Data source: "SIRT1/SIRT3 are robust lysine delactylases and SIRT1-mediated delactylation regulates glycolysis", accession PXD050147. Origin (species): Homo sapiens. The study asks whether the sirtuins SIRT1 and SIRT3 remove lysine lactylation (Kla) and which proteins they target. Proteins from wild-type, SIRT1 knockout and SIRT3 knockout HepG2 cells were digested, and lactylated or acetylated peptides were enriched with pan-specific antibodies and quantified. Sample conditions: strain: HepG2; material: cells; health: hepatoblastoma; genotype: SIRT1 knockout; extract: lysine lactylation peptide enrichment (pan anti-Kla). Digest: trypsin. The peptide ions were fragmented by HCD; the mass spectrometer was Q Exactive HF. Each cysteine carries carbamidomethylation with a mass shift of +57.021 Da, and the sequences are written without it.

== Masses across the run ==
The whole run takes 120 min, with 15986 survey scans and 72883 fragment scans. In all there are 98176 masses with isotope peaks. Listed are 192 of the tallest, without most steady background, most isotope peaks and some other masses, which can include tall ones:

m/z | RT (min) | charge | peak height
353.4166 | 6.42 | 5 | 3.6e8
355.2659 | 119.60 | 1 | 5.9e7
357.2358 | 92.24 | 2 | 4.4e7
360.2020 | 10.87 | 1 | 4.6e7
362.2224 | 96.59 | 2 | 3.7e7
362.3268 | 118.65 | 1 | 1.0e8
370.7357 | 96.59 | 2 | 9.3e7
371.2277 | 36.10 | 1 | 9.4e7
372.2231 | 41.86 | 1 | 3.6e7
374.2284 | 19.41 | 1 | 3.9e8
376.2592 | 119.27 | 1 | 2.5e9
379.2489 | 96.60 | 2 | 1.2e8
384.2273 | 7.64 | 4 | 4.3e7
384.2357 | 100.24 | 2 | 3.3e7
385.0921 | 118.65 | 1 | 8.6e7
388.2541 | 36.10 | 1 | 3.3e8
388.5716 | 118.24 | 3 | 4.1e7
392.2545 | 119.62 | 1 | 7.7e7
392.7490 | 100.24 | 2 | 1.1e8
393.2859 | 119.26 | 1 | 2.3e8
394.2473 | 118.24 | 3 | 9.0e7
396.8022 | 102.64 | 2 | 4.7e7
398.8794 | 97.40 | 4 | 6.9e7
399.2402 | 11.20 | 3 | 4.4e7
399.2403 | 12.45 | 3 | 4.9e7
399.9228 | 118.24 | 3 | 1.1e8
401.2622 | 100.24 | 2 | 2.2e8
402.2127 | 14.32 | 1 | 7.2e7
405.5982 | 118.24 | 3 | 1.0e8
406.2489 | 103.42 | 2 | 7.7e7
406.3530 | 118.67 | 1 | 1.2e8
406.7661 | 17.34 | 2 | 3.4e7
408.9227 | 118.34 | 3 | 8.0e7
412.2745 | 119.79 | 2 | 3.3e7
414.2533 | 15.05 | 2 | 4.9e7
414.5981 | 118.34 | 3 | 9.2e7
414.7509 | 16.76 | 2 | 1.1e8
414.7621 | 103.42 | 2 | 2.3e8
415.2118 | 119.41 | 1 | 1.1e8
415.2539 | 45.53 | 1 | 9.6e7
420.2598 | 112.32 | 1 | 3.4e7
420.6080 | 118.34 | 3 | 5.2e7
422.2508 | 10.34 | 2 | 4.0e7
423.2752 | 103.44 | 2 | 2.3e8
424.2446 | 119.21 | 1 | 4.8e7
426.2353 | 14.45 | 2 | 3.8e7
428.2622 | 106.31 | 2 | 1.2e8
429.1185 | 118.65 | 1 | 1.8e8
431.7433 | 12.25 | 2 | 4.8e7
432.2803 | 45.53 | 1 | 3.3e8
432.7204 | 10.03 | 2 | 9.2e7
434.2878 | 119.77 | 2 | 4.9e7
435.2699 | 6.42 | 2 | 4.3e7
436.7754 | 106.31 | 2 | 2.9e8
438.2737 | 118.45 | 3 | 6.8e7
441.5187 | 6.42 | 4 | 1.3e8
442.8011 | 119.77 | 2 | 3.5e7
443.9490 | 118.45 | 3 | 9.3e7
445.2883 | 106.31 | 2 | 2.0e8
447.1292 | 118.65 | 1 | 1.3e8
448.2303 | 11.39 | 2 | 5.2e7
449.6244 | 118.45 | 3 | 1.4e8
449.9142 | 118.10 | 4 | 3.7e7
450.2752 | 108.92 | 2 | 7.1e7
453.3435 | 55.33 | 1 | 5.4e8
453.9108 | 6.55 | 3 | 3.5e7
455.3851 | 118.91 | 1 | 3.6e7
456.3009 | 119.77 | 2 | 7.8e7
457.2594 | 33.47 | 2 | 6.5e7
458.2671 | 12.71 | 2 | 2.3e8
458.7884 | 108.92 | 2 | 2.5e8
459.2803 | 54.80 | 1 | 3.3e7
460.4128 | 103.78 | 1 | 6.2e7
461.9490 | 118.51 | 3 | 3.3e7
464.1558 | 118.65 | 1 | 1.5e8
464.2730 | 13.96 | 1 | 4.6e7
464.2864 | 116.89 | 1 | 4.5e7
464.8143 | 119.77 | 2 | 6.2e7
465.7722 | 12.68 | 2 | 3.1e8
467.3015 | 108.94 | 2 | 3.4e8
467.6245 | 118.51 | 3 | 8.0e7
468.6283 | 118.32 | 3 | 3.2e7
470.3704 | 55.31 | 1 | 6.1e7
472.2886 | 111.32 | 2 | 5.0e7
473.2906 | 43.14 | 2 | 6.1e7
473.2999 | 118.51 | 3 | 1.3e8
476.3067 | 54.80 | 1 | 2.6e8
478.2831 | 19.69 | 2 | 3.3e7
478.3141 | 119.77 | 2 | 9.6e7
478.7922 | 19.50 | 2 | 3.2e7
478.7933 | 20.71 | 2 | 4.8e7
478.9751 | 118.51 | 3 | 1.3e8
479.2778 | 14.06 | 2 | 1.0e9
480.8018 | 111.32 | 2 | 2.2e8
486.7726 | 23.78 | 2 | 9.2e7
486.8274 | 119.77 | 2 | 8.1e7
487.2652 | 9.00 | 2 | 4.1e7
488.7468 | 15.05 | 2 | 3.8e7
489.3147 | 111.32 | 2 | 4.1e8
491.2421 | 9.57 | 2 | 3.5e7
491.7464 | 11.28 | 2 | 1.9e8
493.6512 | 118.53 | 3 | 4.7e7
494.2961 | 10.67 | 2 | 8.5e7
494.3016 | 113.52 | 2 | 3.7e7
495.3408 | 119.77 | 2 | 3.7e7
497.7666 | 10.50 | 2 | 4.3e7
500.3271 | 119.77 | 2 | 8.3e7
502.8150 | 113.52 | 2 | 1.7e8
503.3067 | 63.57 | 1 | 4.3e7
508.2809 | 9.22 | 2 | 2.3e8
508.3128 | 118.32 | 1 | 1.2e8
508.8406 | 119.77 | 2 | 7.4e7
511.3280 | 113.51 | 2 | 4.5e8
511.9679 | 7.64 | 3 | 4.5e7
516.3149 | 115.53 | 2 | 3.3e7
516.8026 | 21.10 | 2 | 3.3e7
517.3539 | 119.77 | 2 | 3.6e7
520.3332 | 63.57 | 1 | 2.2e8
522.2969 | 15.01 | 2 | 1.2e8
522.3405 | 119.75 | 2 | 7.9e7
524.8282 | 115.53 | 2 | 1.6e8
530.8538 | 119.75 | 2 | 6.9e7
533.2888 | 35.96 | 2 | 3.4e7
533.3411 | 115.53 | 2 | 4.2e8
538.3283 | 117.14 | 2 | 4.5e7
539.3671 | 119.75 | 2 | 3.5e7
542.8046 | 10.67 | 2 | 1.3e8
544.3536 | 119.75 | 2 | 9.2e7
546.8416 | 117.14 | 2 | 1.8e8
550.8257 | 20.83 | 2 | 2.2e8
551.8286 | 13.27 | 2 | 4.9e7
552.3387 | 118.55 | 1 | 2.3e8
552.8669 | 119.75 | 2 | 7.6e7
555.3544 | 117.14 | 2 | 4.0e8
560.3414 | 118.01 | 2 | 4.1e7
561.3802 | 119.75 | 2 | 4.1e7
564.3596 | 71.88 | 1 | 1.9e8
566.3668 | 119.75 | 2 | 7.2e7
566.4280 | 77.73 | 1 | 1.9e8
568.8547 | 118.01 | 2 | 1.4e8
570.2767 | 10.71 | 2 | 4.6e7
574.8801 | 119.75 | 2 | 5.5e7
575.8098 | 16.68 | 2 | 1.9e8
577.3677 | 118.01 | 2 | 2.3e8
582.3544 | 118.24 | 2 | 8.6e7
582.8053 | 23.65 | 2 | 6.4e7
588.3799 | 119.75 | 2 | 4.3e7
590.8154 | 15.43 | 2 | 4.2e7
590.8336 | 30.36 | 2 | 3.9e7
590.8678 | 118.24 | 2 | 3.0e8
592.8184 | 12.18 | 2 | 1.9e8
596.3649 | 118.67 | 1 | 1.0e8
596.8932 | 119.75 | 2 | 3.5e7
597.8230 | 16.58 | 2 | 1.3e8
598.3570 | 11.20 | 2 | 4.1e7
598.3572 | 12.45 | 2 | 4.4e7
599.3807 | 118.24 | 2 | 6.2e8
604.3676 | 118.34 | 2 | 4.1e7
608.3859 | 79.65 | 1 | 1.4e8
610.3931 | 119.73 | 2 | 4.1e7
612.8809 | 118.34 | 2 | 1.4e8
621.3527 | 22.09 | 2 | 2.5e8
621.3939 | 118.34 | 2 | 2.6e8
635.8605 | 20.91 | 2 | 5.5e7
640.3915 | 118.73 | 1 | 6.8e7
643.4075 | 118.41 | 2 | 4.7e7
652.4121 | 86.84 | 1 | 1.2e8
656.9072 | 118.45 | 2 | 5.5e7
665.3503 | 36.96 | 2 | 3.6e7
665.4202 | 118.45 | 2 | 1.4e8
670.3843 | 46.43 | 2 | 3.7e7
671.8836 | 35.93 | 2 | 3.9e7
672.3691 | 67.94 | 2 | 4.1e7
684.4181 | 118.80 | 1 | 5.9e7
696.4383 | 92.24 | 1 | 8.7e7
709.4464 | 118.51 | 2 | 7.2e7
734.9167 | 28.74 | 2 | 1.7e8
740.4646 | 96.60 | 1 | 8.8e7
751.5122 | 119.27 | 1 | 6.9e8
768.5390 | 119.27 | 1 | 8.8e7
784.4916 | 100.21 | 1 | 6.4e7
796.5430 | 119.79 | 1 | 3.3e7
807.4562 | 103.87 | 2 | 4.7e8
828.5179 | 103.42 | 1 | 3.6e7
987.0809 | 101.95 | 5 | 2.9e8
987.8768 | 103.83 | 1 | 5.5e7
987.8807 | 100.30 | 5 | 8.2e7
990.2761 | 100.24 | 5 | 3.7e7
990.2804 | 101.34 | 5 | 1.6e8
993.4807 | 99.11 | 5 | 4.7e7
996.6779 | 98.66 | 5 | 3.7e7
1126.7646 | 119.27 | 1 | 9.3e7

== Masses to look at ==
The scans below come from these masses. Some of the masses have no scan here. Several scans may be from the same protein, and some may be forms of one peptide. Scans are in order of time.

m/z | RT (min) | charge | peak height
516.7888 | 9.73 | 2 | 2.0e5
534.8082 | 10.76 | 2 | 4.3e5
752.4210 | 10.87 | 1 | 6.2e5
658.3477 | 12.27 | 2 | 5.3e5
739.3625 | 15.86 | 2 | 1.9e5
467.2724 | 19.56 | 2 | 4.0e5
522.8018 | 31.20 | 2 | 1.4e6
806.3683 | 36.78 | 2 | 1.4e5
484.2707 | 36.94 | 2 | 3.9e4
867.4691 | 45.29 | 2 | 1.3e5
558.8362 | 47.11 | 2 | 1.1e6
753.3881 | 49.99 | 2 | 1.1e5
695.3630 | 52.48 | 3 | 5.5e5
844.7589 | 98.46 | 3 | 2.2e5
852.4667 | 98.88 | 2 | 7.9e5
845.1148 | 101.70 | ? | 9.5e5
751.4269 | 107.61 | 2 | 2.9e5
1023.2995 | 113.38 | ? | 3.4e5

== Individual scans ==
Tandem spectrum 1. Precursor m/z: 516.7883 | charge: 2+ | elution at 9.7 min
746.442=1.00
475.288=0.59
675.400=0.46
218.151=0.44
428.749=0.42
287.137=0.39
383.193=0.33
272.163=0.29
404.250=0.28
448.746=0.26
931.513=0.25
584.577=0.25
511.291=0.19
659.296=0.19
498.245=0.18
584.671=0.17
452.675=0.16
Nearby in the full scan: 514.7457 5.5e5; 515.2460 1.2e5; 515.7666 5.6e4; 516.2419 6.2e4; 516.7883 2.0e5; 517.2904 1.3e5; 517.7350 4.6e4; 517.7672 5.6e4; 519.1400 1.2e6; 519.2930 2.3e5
Best hit: TGQAK[+72.0211]ASVAK (prob. 75%)
Source protein: Zinc finger protein 638 (ZNF638, Q14966), if the peptide is right
Peak assignments:
- y_2, 218.151
- y_4, 404.250
- y_5, 475.288
- y_6, 675.400
- y_7, 746.442
- y_9, 931.513
- b_3, 287.137
- y_8-H2O++, 428.749
- int. AK[+72.0211], 272.163

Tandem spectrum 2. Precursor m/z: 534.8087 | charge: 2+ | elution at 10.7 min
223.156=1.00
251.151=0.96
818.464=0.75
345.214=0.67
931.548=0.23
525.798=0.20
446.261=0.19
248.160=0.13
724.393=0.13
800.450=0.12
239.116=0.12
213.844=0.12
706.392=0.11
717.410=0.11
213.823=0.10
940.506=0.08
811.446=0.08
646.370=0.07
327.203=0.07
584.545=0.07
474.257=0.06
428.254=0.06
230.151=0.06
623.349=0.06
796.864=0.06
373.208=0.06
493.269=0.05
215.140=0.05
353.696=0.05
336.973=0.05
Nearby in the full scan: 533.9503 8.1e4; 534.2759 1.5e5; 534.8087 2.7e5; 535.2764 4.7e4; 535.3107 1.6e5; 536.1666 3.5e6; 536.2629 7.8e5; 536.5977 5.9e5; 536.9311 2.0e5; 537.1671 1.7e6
Best hit: HLTAK[+72.0211]TPTK (prob. 75%)
Source protein: Zinc finger protein 638 (ZNF638, Q14966), if the peptide is right
Peak assignments:
- y_2, 248.160
- y_3, 345.214
- y_4, 446.261
- y_5, 646.370
- y_6, 717.410
- y_7, 818.464
- y_8, 931.548
- b_2, 251.151
- b_5, 623.349
- b_6, 724.393
- y_2-H2O, 230.151
- y_3-H2O, 327.203
- y_4-H2O, 428.254
- y_7-H2O, 800.450
- b_6-H2O, 706.392
- b_6-H2O++, 353.696
- a_2, 223.156
- precursor-H2O++, 525.798
- int. LT, 215.140
- int. TAK[+72.0211], 373.208
- int. TAK[+72.0211]T, 474.257

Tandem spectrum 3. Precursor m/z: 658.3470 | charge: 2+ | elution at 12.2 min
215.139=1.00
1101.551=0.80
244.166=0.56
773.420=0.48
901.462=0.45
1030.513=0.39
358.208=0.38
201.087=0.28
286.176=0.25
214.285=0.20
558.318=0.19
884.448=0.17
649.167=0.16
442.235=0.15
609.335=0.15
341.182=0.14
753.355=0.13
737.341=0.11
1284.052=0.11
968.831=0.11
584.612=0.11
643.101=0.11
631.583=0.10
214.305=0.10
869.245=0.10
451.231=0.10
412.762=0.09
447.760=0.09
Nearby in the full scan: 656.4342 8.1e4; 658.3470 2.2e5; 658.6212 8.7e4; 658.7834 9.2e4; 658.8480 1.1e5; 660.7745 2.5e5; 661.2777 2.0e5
Best hit: TLAEQNTK[+72.0211]NPK (prob. 75%)
Source protein: Zinc finger protein 638 (ZNF638, Q14966), if the peptide is right
Peak assignments:
- y_2, 244.166
- y_3, 358.208
- y_4, 558.318
- y_6, 773.420
- y_7, 901.462
- y_8, 1030.513
- y_9, 1101.551
- b_2, 215.139
- b_3, 286.176
- y_3-NH3, 341.182
- y_7-NH3, 884.448
- y_7-H2O++, 442.235
- int. AE, 201.087

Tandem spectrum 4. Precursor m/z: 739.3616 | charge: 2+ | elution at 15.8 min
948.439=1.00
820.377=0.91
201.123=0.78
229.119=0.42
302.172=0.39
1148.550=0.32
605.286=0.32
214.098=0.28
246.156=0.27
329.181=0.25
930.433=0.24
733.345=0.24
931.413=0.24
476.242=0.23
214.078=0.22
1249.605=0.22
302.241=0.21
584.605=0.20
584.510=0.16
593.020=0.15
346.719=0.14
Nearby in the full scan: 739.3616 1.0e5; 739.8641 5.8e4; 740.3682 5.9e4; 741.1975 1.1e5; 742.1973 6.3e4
Best hit: DITK[+72.0211]QSQETEAR (prob. 90%)
Source protein: Zinc finger protein 638 (ZNF638, Q14966)
Peak assignments:
- y_2, 246.156
- y_4, 476.242
- y_5, 605.286
- y_6, 733.345
- y_7, 820.377
- y_8, 948.439
- y_9, 1148.550
- y_10, 1249.605
- b_2, 229.119
- y_8-H2O, 930.433
- y_8-NH3, 931.413
- a_2, 201.123
- a_3, 302.172
- int. K[+72.0211]Q, 329.181

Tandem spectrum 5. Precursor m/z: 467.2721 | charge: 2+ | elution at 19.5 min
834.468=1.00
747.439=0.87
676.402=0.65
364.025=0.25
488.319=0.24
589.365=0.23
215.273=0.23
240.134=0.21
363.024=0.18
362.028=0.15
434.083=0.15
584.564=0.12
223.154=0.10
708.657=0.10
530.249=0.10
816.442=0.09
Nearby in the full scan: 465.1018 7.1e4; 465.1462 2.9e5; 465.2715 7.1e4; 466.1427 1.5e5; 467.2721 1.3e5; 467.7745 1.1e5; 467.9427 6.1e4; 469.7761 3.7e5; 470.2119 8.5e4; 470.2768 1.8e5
Best hit: VSASTLK[+72.0211]R (prob. 75%)
Source protein: Zinc finger protein 638 (ZNF638, Q14966), if the peptide is right
Peak assignments:
- y_3, 488.319
- y_4, 589.365
- y_5, 676.402
- y_6, 747.439
- y_7, 834.468
- b_3-H2O, 240.134

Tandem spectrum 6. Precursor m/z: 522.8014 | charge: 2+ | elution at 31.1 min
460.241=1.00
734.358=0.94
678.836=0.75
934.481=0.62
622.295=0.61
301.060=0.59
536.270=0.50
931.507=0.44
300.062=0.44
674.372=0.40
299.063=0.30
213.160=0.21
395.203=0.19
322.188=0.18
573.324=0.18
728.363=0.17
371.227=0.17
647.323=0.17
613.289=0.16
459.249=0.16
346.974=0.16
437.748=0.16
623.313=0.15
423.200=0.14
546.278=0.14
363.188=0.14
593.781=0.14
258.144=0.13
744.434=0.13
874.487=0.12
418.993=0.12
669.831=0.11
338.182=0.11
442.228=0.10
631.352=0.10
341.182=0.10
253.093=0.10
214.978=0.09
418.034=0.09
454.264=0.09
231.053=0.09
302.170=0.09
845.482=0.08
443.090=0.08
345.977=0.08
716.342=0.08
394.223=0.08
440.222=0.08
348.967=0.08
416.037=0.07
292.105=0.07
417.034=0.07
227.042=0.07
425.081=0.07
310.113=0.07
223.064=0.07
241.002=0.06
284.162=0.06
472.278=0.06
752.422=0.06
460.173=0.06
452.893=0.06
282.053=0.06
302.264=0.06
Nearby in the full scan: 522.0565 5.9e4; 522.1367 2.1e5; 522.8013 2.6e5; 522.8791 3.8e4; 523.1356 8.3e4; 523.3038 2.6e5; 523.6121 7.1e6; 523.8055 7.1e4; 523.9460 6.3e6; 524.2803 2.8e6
Best hit: IGK[+72.0211]TLPSEK (prob. 75%)
Source protein: Zinc finger protein 638 (ZNF638, Q14966), if the peptide is right
Peak assignments:
- y_3, 363.188
- y_4, 460.241
- y_5, 573.324
- y_6, 674.372
- y_7, 874.487
- y_7++, 437.748
- y_8, 931.507
- b_3, 371.227
- b_4, 472.278
- y_2-H2O, 258.144
- y_4-H2O, 442.228
- b_4-H2O, 454.264
- b_7-NH3, 752.422

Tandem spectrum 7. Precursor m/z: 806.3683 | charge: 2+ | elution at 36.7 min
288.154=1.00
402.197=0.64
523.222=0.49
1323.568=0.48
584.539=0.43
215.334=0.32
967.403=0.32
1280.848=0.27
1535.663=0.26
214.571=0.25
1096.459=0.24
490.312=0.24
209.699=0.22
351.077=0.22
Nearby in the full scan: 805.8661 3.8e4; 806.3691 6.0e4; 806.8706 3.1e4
Best hit: SK[+72.0211]NLEDDTLSECK selected as M+1 (prob. 40%)
Source protein: Zinc finger protein 638 (ZNF638, Q14966), if the peptide is right
Peak assignments:
- y_4, 523.222
- y_8, 967.403
- y_11, 1323.568
- b_2, 288.154
- b_3, 402.197

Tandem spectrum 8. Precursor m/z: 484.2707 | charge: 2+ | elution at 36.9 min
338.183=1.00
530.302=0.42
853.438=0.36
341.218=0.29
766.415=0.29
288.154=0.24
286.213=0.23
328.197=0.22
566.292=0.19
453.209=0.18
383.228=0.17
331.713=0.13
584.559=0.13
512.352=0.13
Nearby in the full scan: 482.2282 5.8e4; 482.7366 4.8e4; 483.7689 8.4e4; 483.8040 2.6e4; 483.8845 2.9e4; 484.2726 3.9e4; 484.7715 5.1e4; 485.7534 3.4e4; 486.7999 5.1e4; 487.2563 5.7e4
Best hit: LSK[+72.0211]LDYR selected as M+1 (prob. 90%)
Source protein: Zinc finger protein 638 (ZNF638, Q14966)
Peak assignments:
- y_2, 338.183
- y_3, 453.209
- y_4, 566.292
- y_5, 766.415
- y_6, 853.438
- b_3-H2O, 383.228
- int. SK[+72.0211], 288.154

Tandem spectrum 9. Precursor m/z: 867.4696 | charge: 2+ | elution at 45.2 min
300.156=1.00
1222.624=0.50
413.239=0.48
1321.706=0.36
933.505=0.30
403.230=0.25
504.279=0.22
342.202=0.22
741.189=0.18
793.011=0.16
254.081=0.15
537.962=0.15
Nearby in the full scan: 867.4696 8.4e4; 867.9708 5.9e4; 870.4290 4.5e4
Best hit: AVEIVTSTSAAK[+72.0211]TGQAK (prob. 35%)
Source protein: Zinc finger protein 638 (ZNF638, Q14966), if the peptide is right
Peak assignments:
- y_4, 403.230
- y_5, 504.279
- y_9, 933.505
- y_12, 1222.624
- y_13, 1321.706
- b_3, 300.156
- b_4, 413.239
- int. VEI, 342.202

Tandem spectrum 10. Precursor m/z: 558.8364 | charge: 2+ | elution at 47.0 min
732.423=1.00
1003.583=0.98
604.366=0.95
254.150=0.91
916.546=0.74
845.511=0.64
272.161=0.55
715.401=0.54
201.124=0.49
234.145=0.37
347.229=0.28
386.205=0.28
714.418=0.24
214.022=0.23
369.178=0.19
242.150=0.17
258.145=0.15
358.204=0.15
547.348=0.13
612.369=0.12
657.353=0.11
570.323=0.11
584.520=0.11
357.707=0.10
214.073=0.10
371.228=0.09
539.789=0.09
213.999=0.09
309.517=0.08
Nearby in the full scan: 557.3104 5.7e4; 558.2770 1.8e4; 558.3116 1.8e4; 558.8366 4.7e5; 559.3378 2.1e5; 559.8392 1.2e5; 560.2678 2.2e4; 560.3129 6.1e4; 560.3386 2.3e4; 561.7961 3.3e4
Best hit: ISALQGK[+72.0211]LSK (prob. 75%)
Source protein: Zinc finger protein 638 (ZNF638, Q14966), if the peptide is right
Peak assignments:
- y_2, 234.145
- y_3, 347.229
- y_4, 547.348
- y_5, 604.366
- y_6, 732.423
- y_7, 845.511
- y_8, 916.546
- y_9, 1003.583
- b_2, 201.124
- b_3, 272.161
- b_6, 570.323
- y_6-H2O, 714.418
- y_6-NH3, 715.401
- y_6-NH3++, 358.204
- b_3-H2O, 254.150
- int. LQ, 242.150
- int. GK[+72.0211], 258.145
- int. GK[+72.0211]L, 371.228
- int. QGK[+72.0211], 386.205

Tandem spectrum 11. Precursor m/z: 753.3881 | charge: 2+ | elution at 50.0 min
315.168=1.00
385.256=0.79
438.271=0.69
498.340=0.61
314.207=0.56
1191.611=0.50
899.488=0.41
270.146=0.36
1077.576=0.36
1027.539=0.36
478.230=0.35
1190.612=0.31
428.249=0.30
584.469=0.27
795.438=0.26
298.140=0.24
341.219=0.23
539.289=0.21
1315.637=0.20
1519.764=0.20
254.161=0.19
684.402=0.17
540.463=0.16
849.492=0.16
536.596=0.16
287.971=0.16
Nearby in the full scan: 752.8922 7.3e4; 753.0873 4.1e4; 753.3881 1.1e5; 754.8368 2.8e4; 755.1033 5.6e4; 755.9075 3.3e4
Best hit: K[+72.0211]NYQSQADIPIR selected as M+1 (prob. 85%); K[+72.0211]NYQ[+0.9840]SQADIPIR (prob. 5%)
Either deamidation, or the instrument picked a heavier isotope.
Source protein: Zinc finger protein 638 (ZNF638, Q14966)
Peak assignments, assuming the first:
- y_3, 385.256
- y_4, 498.340
- y_6, 684.402
- y_8, 899.488
- y_9, 1027.539
- y_10, 1190.612
- b_2, 315.168
- b_3, 478.230
- y_7-NH3, 795.438
- b_2-NH3, 298.140
- y_10 iso1, 1191.611

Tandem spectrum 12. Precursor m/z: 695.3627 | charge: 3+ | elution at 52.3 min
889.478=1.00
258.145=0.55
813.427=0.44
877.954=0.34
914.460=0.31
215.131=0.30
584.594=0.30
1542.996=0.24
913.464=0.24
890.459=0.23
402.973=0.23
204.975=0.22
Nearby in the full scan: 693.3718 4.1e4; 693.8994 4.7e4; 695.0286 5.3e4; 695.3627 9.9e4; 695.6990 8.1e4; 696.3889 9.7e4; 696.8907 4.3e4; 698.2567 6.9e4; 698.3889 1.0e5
Best hit: SGLAESSSKFK[+72.0211]PTQSSLTR selected as M+1 (prob. 25%); SGLAESSSK[+72.0211]FKPTQSSLTR selected as M+1 (prob. 15%)
These differ only in where the modification sits.
Source protein: Zinc finger protein 638 (ZNF638, Q14966), if the peptide is right
Peak assignments, assuming the first:
- y_8, 889.478
- y_14++, 813.427
- y_15++, 877.954
- y_16++, 913.464
- b_3, 258.145

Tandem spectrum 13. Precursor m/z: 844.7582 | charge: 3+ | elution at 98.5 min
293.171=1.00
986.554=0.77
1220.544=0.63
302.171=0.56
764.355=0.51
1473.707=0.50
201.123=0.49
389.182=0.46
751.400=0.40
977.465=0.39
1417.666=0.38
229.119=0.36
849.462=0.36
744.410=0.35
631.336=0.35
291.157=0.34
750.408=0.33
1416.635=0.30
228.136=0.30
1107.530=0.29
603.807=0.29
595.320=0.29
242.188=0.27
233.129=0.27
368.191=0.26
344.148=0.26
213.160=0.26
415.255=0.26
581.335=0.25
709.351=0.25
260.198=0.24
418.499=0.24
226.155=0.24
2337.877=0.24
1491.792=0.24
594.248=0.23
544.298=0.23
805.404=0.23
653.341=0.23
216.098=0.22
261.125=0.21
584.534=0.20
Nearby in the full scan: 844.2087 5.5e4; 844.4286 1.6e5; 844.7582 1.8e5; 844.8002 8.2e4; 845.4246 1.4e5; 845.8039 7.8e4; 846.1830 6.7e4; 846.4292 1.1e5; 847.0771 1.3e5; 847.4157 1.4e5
Best hit: TK[+72.0211]LESLSQVGPVNENVMEEDLK selected as M+1 (prob. 40%)
Source protein: Zinc finger protein 638 (ZNF638, Q14966), if the peptide is right
Peak assignments:
- y_2, 260.198
- y_6, 764.355
- y_8, 977.465
- y_10, 1220.544
- y_13, 1473.707
- b_2, 302.171
- b_3, 415.255
- b_4, 544.298
- b_5, 631.336
- b_6, 744.410
- y_2-H2O, 242.188
- int. GPVN, 368.191

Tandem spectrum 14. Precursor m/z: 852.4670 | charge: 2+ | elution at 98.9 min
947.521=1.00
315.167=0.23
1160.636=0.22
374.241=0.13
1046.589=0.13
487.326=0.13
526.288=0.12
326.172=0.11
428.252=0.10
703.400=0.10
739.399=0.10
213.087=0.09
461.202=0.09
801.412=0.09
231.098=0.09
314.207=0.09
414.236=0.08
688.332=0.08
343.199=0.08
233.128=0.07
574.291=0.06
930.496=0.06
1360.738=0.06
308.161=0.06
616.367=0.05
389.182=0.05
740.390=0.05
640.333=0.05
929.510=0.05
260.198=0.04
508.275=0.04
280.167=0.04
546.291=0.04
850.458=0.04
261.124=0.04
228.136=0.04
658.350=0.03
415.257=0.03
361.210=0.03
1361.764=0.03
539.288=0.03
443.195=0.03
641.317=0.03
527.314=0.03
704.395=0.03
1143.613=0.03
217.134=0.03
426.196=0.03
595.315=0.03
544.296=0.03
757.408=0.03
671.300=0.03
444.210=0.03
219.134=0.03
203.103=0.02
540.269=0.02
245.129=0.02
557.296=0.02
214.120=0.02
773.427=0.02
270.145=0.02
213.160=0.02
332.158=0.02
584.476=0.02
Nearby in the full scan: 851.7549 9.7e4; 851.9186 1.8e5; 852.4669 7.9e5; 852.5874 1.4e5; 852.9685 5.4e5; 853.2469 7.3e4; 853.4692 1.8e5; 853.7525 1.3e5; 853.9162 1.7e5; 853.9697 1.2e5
Best hit: ETLK[+72.0211]NVPFSELNLK (prob. 75%)
Source protein: Zinc finger protein 638 (ZNF638, Q14966), if the peptide is right
Peak assignments:
- y_2, 260.198
- y_3, 374.241
- y_4, 487.326
- y_5, 616.367
- y_6, 703.400
- y_7, 850.458
- y_8, 947.521
- y_9, 1046.589
- y_10, 1160.636
- y_11, 1360.738
- b_2, 231.098
- b_4, 544.296
- b_5, 658.350
- b_6, 757.408
- y_8-H2O, 929.510
- y_8-NH3, 930.496
- y_10-NH3, 1143.613
- b_2-H2O, 213.087
- b_3-H2O, 326.172
- b_4-H2O, 526.288
- b_5-H2O, 640.333
- b_5-NH3, 641.317
- b_6-H2O, 739.399
- b_6-NH3, 740.390
- a_2, 203.103
- int. NV, 214.120
- int. PF-CO, 217.134
- int. LN, 228.136
- int. PF, 245.129
- int. LK[+72.0211], 314.207
- int. K[+72.0211]N, 315.167
- int. K[+72.0211]NV, 414.236
- int. TLK[+72.0211], 415.257
- int. LK[+72.0211]N, 428.252
- int. SELN, 444.210
- int. PFSE, 461.202
- int. PFSEL, 574.291
- int. PFSELN, 688.332

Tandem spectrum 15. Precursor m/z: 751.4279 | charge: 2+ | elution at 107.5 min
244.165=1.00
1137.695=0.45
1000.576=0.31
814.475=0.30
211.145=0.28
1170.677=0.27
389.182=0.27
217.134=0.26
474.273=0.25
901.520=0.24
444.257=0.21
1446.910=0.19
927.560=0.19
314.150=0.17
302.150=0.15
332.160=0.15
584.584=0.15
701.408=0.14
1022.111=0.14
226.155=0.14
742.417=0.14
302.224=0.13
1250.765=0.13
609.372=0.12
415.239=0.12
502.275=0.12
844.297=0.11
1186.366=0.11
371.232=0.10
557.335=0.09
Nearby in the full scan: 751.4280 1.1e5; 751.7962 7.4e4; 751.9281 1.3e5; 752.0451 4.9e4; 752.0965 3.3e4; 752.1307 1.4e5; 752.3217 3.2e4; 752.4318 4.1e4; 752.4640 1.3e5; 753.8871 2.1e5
Best hit: SPFGIVK[+72.0211]ASWLPK (prob. 75%)
Source protein: Zinc finger protein 638 (ZNF638, Q14966), if the peptide is right
Peak assignments:
- y_2, 244.165
- y_6, 701.408
- y_7, 901.520
- y_8, 1000.576
- y_9++, 557.335
- y_10, 1170.677
- b_3, 332.160
- b_4, 389.182
- b_5, 502.275
- y_2-H2O, 226.155
- b_3-H2O, 314.150
- a_5, 474.273
- precursor-H2O++, 742.417
- int. LP, 211.145
- int. PFG, 302.150

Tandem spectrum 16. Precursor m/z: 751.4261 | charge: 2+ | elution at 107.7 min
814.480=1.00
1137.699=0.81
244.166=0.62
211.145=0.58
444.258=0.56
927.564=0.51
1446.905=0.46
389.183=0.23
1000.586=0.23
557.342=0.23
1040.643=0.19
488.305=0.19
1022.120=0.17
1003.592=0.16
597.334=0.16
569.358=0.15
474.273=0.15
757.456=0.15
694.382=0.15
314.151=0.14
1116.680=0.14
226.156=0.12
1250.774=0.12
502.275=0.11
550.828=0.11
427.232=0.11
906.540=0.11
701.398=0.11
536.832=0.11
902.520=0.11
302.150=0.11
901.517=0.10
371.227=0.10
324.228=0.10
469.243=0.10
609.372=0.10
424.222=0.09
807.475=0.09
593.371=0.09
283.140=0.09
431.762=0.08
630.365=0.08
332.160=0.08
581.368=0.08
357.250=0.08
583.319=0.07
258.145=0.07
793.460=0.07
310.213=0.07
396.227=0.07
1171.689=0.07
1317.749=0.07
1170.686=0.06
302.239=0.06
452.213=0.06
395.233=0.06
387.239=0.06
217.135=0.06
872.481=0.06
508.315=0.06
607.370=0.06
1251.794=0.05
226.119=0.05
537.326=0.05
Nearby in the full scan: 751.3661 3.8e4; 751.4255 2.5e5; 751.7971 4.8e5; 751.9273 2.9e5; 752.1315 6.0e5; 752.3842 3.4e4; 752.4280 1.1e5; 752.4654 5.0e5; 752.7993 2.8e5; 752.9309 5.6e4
Best hit: SPFGIVK[+72.0211]ASWLPK (prob. 75%)
Source protein: Zinc finger protein 638 (ZNF638, Q14966), if the peptide is right
Peak assignments:
- y_2, 244.166
- y_3, 357.250
- y_5, 630.365
- y_6, 701.398
- y_7, 901.517
- y_8, 1000.586
- y_9++, 557.342
- y_10, 1170.686
- y_11, 1317.749
- b_3, 332.160
- b_4, 389.183
- b_8, 872.481
- y_2-H2O, 226.156
- b_3-H2O, 314.151
- b_6-H2O, 583.319
- int. PFG, 302.150
- int. VK[+72.0211]A, 371.227
- y_7 iso1, 902.520
- y_10 iso1, 1171.689

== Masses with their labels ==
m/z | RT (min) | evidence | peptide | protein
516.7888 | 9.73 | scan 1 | TGQAK[+72.0211]ASVAK (uncertain) | ZNF638, if the peptide is right
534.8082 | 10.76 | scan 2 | HLTAK[+72.0211]TPTK (uncertain) | ZNF638, if the peptide is right
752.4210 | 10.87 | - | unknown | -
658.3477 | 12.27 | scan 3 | TLAEQNTK[+72.0211]NPK (uncertain) | ZNF638, if the peptide is right
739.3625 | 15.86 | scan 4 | DITK[+72.0211]QSQETEAR | ZNF638
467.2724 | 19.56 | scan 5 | VSASTLK[+72.0211]R (uncertain) | ZNF638, if the peptide is right
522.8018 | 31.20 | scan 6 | IGK[+72.0211]TLPSEK (uncertain) | ZNF638, if the peptide is right
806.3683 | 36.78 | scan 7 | SK[+72.0211]NLEDDTLSECK selected as M+1 (only a guess) | ZNF638, if the peptide is right
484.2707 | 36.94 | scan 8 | LSK[+72.0211]LDYR selected as M+1 | ZNF638
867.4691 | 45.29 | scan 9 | AVEIVTSTSAAK[+72.0211]TGQAK (only a guess) | ZNF638, if the peptide is right
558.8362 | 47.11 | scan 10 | ISALQGK[+72.0211]LSK (uncertain) | ZNF638, if the peptide is right
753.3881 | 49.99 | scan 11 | K[+72.0211]NYQSQADIPIR selected as M+1 | ZNF638
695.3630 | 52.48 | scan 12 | SGLAESSSKFK[+72.0211]PTQSSLTR selected as M+1 (only a guess) | ZNF638, if the peptide is right
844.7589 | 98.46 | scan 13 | TK[+72.0211]LESLSQVGPVNENVMEEDLK selected as M+1 (only a guess) | ZNF638, if the peptide is right
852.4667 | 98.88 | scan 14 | ETLK[+72.0211]NVPFSELNLK (uncertain) | ZNF638, if the peptide is right
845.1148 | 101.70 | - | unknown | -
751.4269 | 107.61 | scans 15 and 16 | SPFGIVK[+72.0211]ASWLPK (uncertain) | ZNF638, if the peptide is right
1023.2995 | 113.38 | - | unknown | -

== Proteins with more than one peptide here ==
- Scans 4, 8 and 11: 3 peptides of Zinc finger protein 638 (ZNF638, Q14966). These scans cover residues 371-382 and 1478-1496 of its 1978 residues. Scans 1, 2, 3, 5, 6, 7, 9, 10, 12, 13, 14, 15 and 16 may belong here too.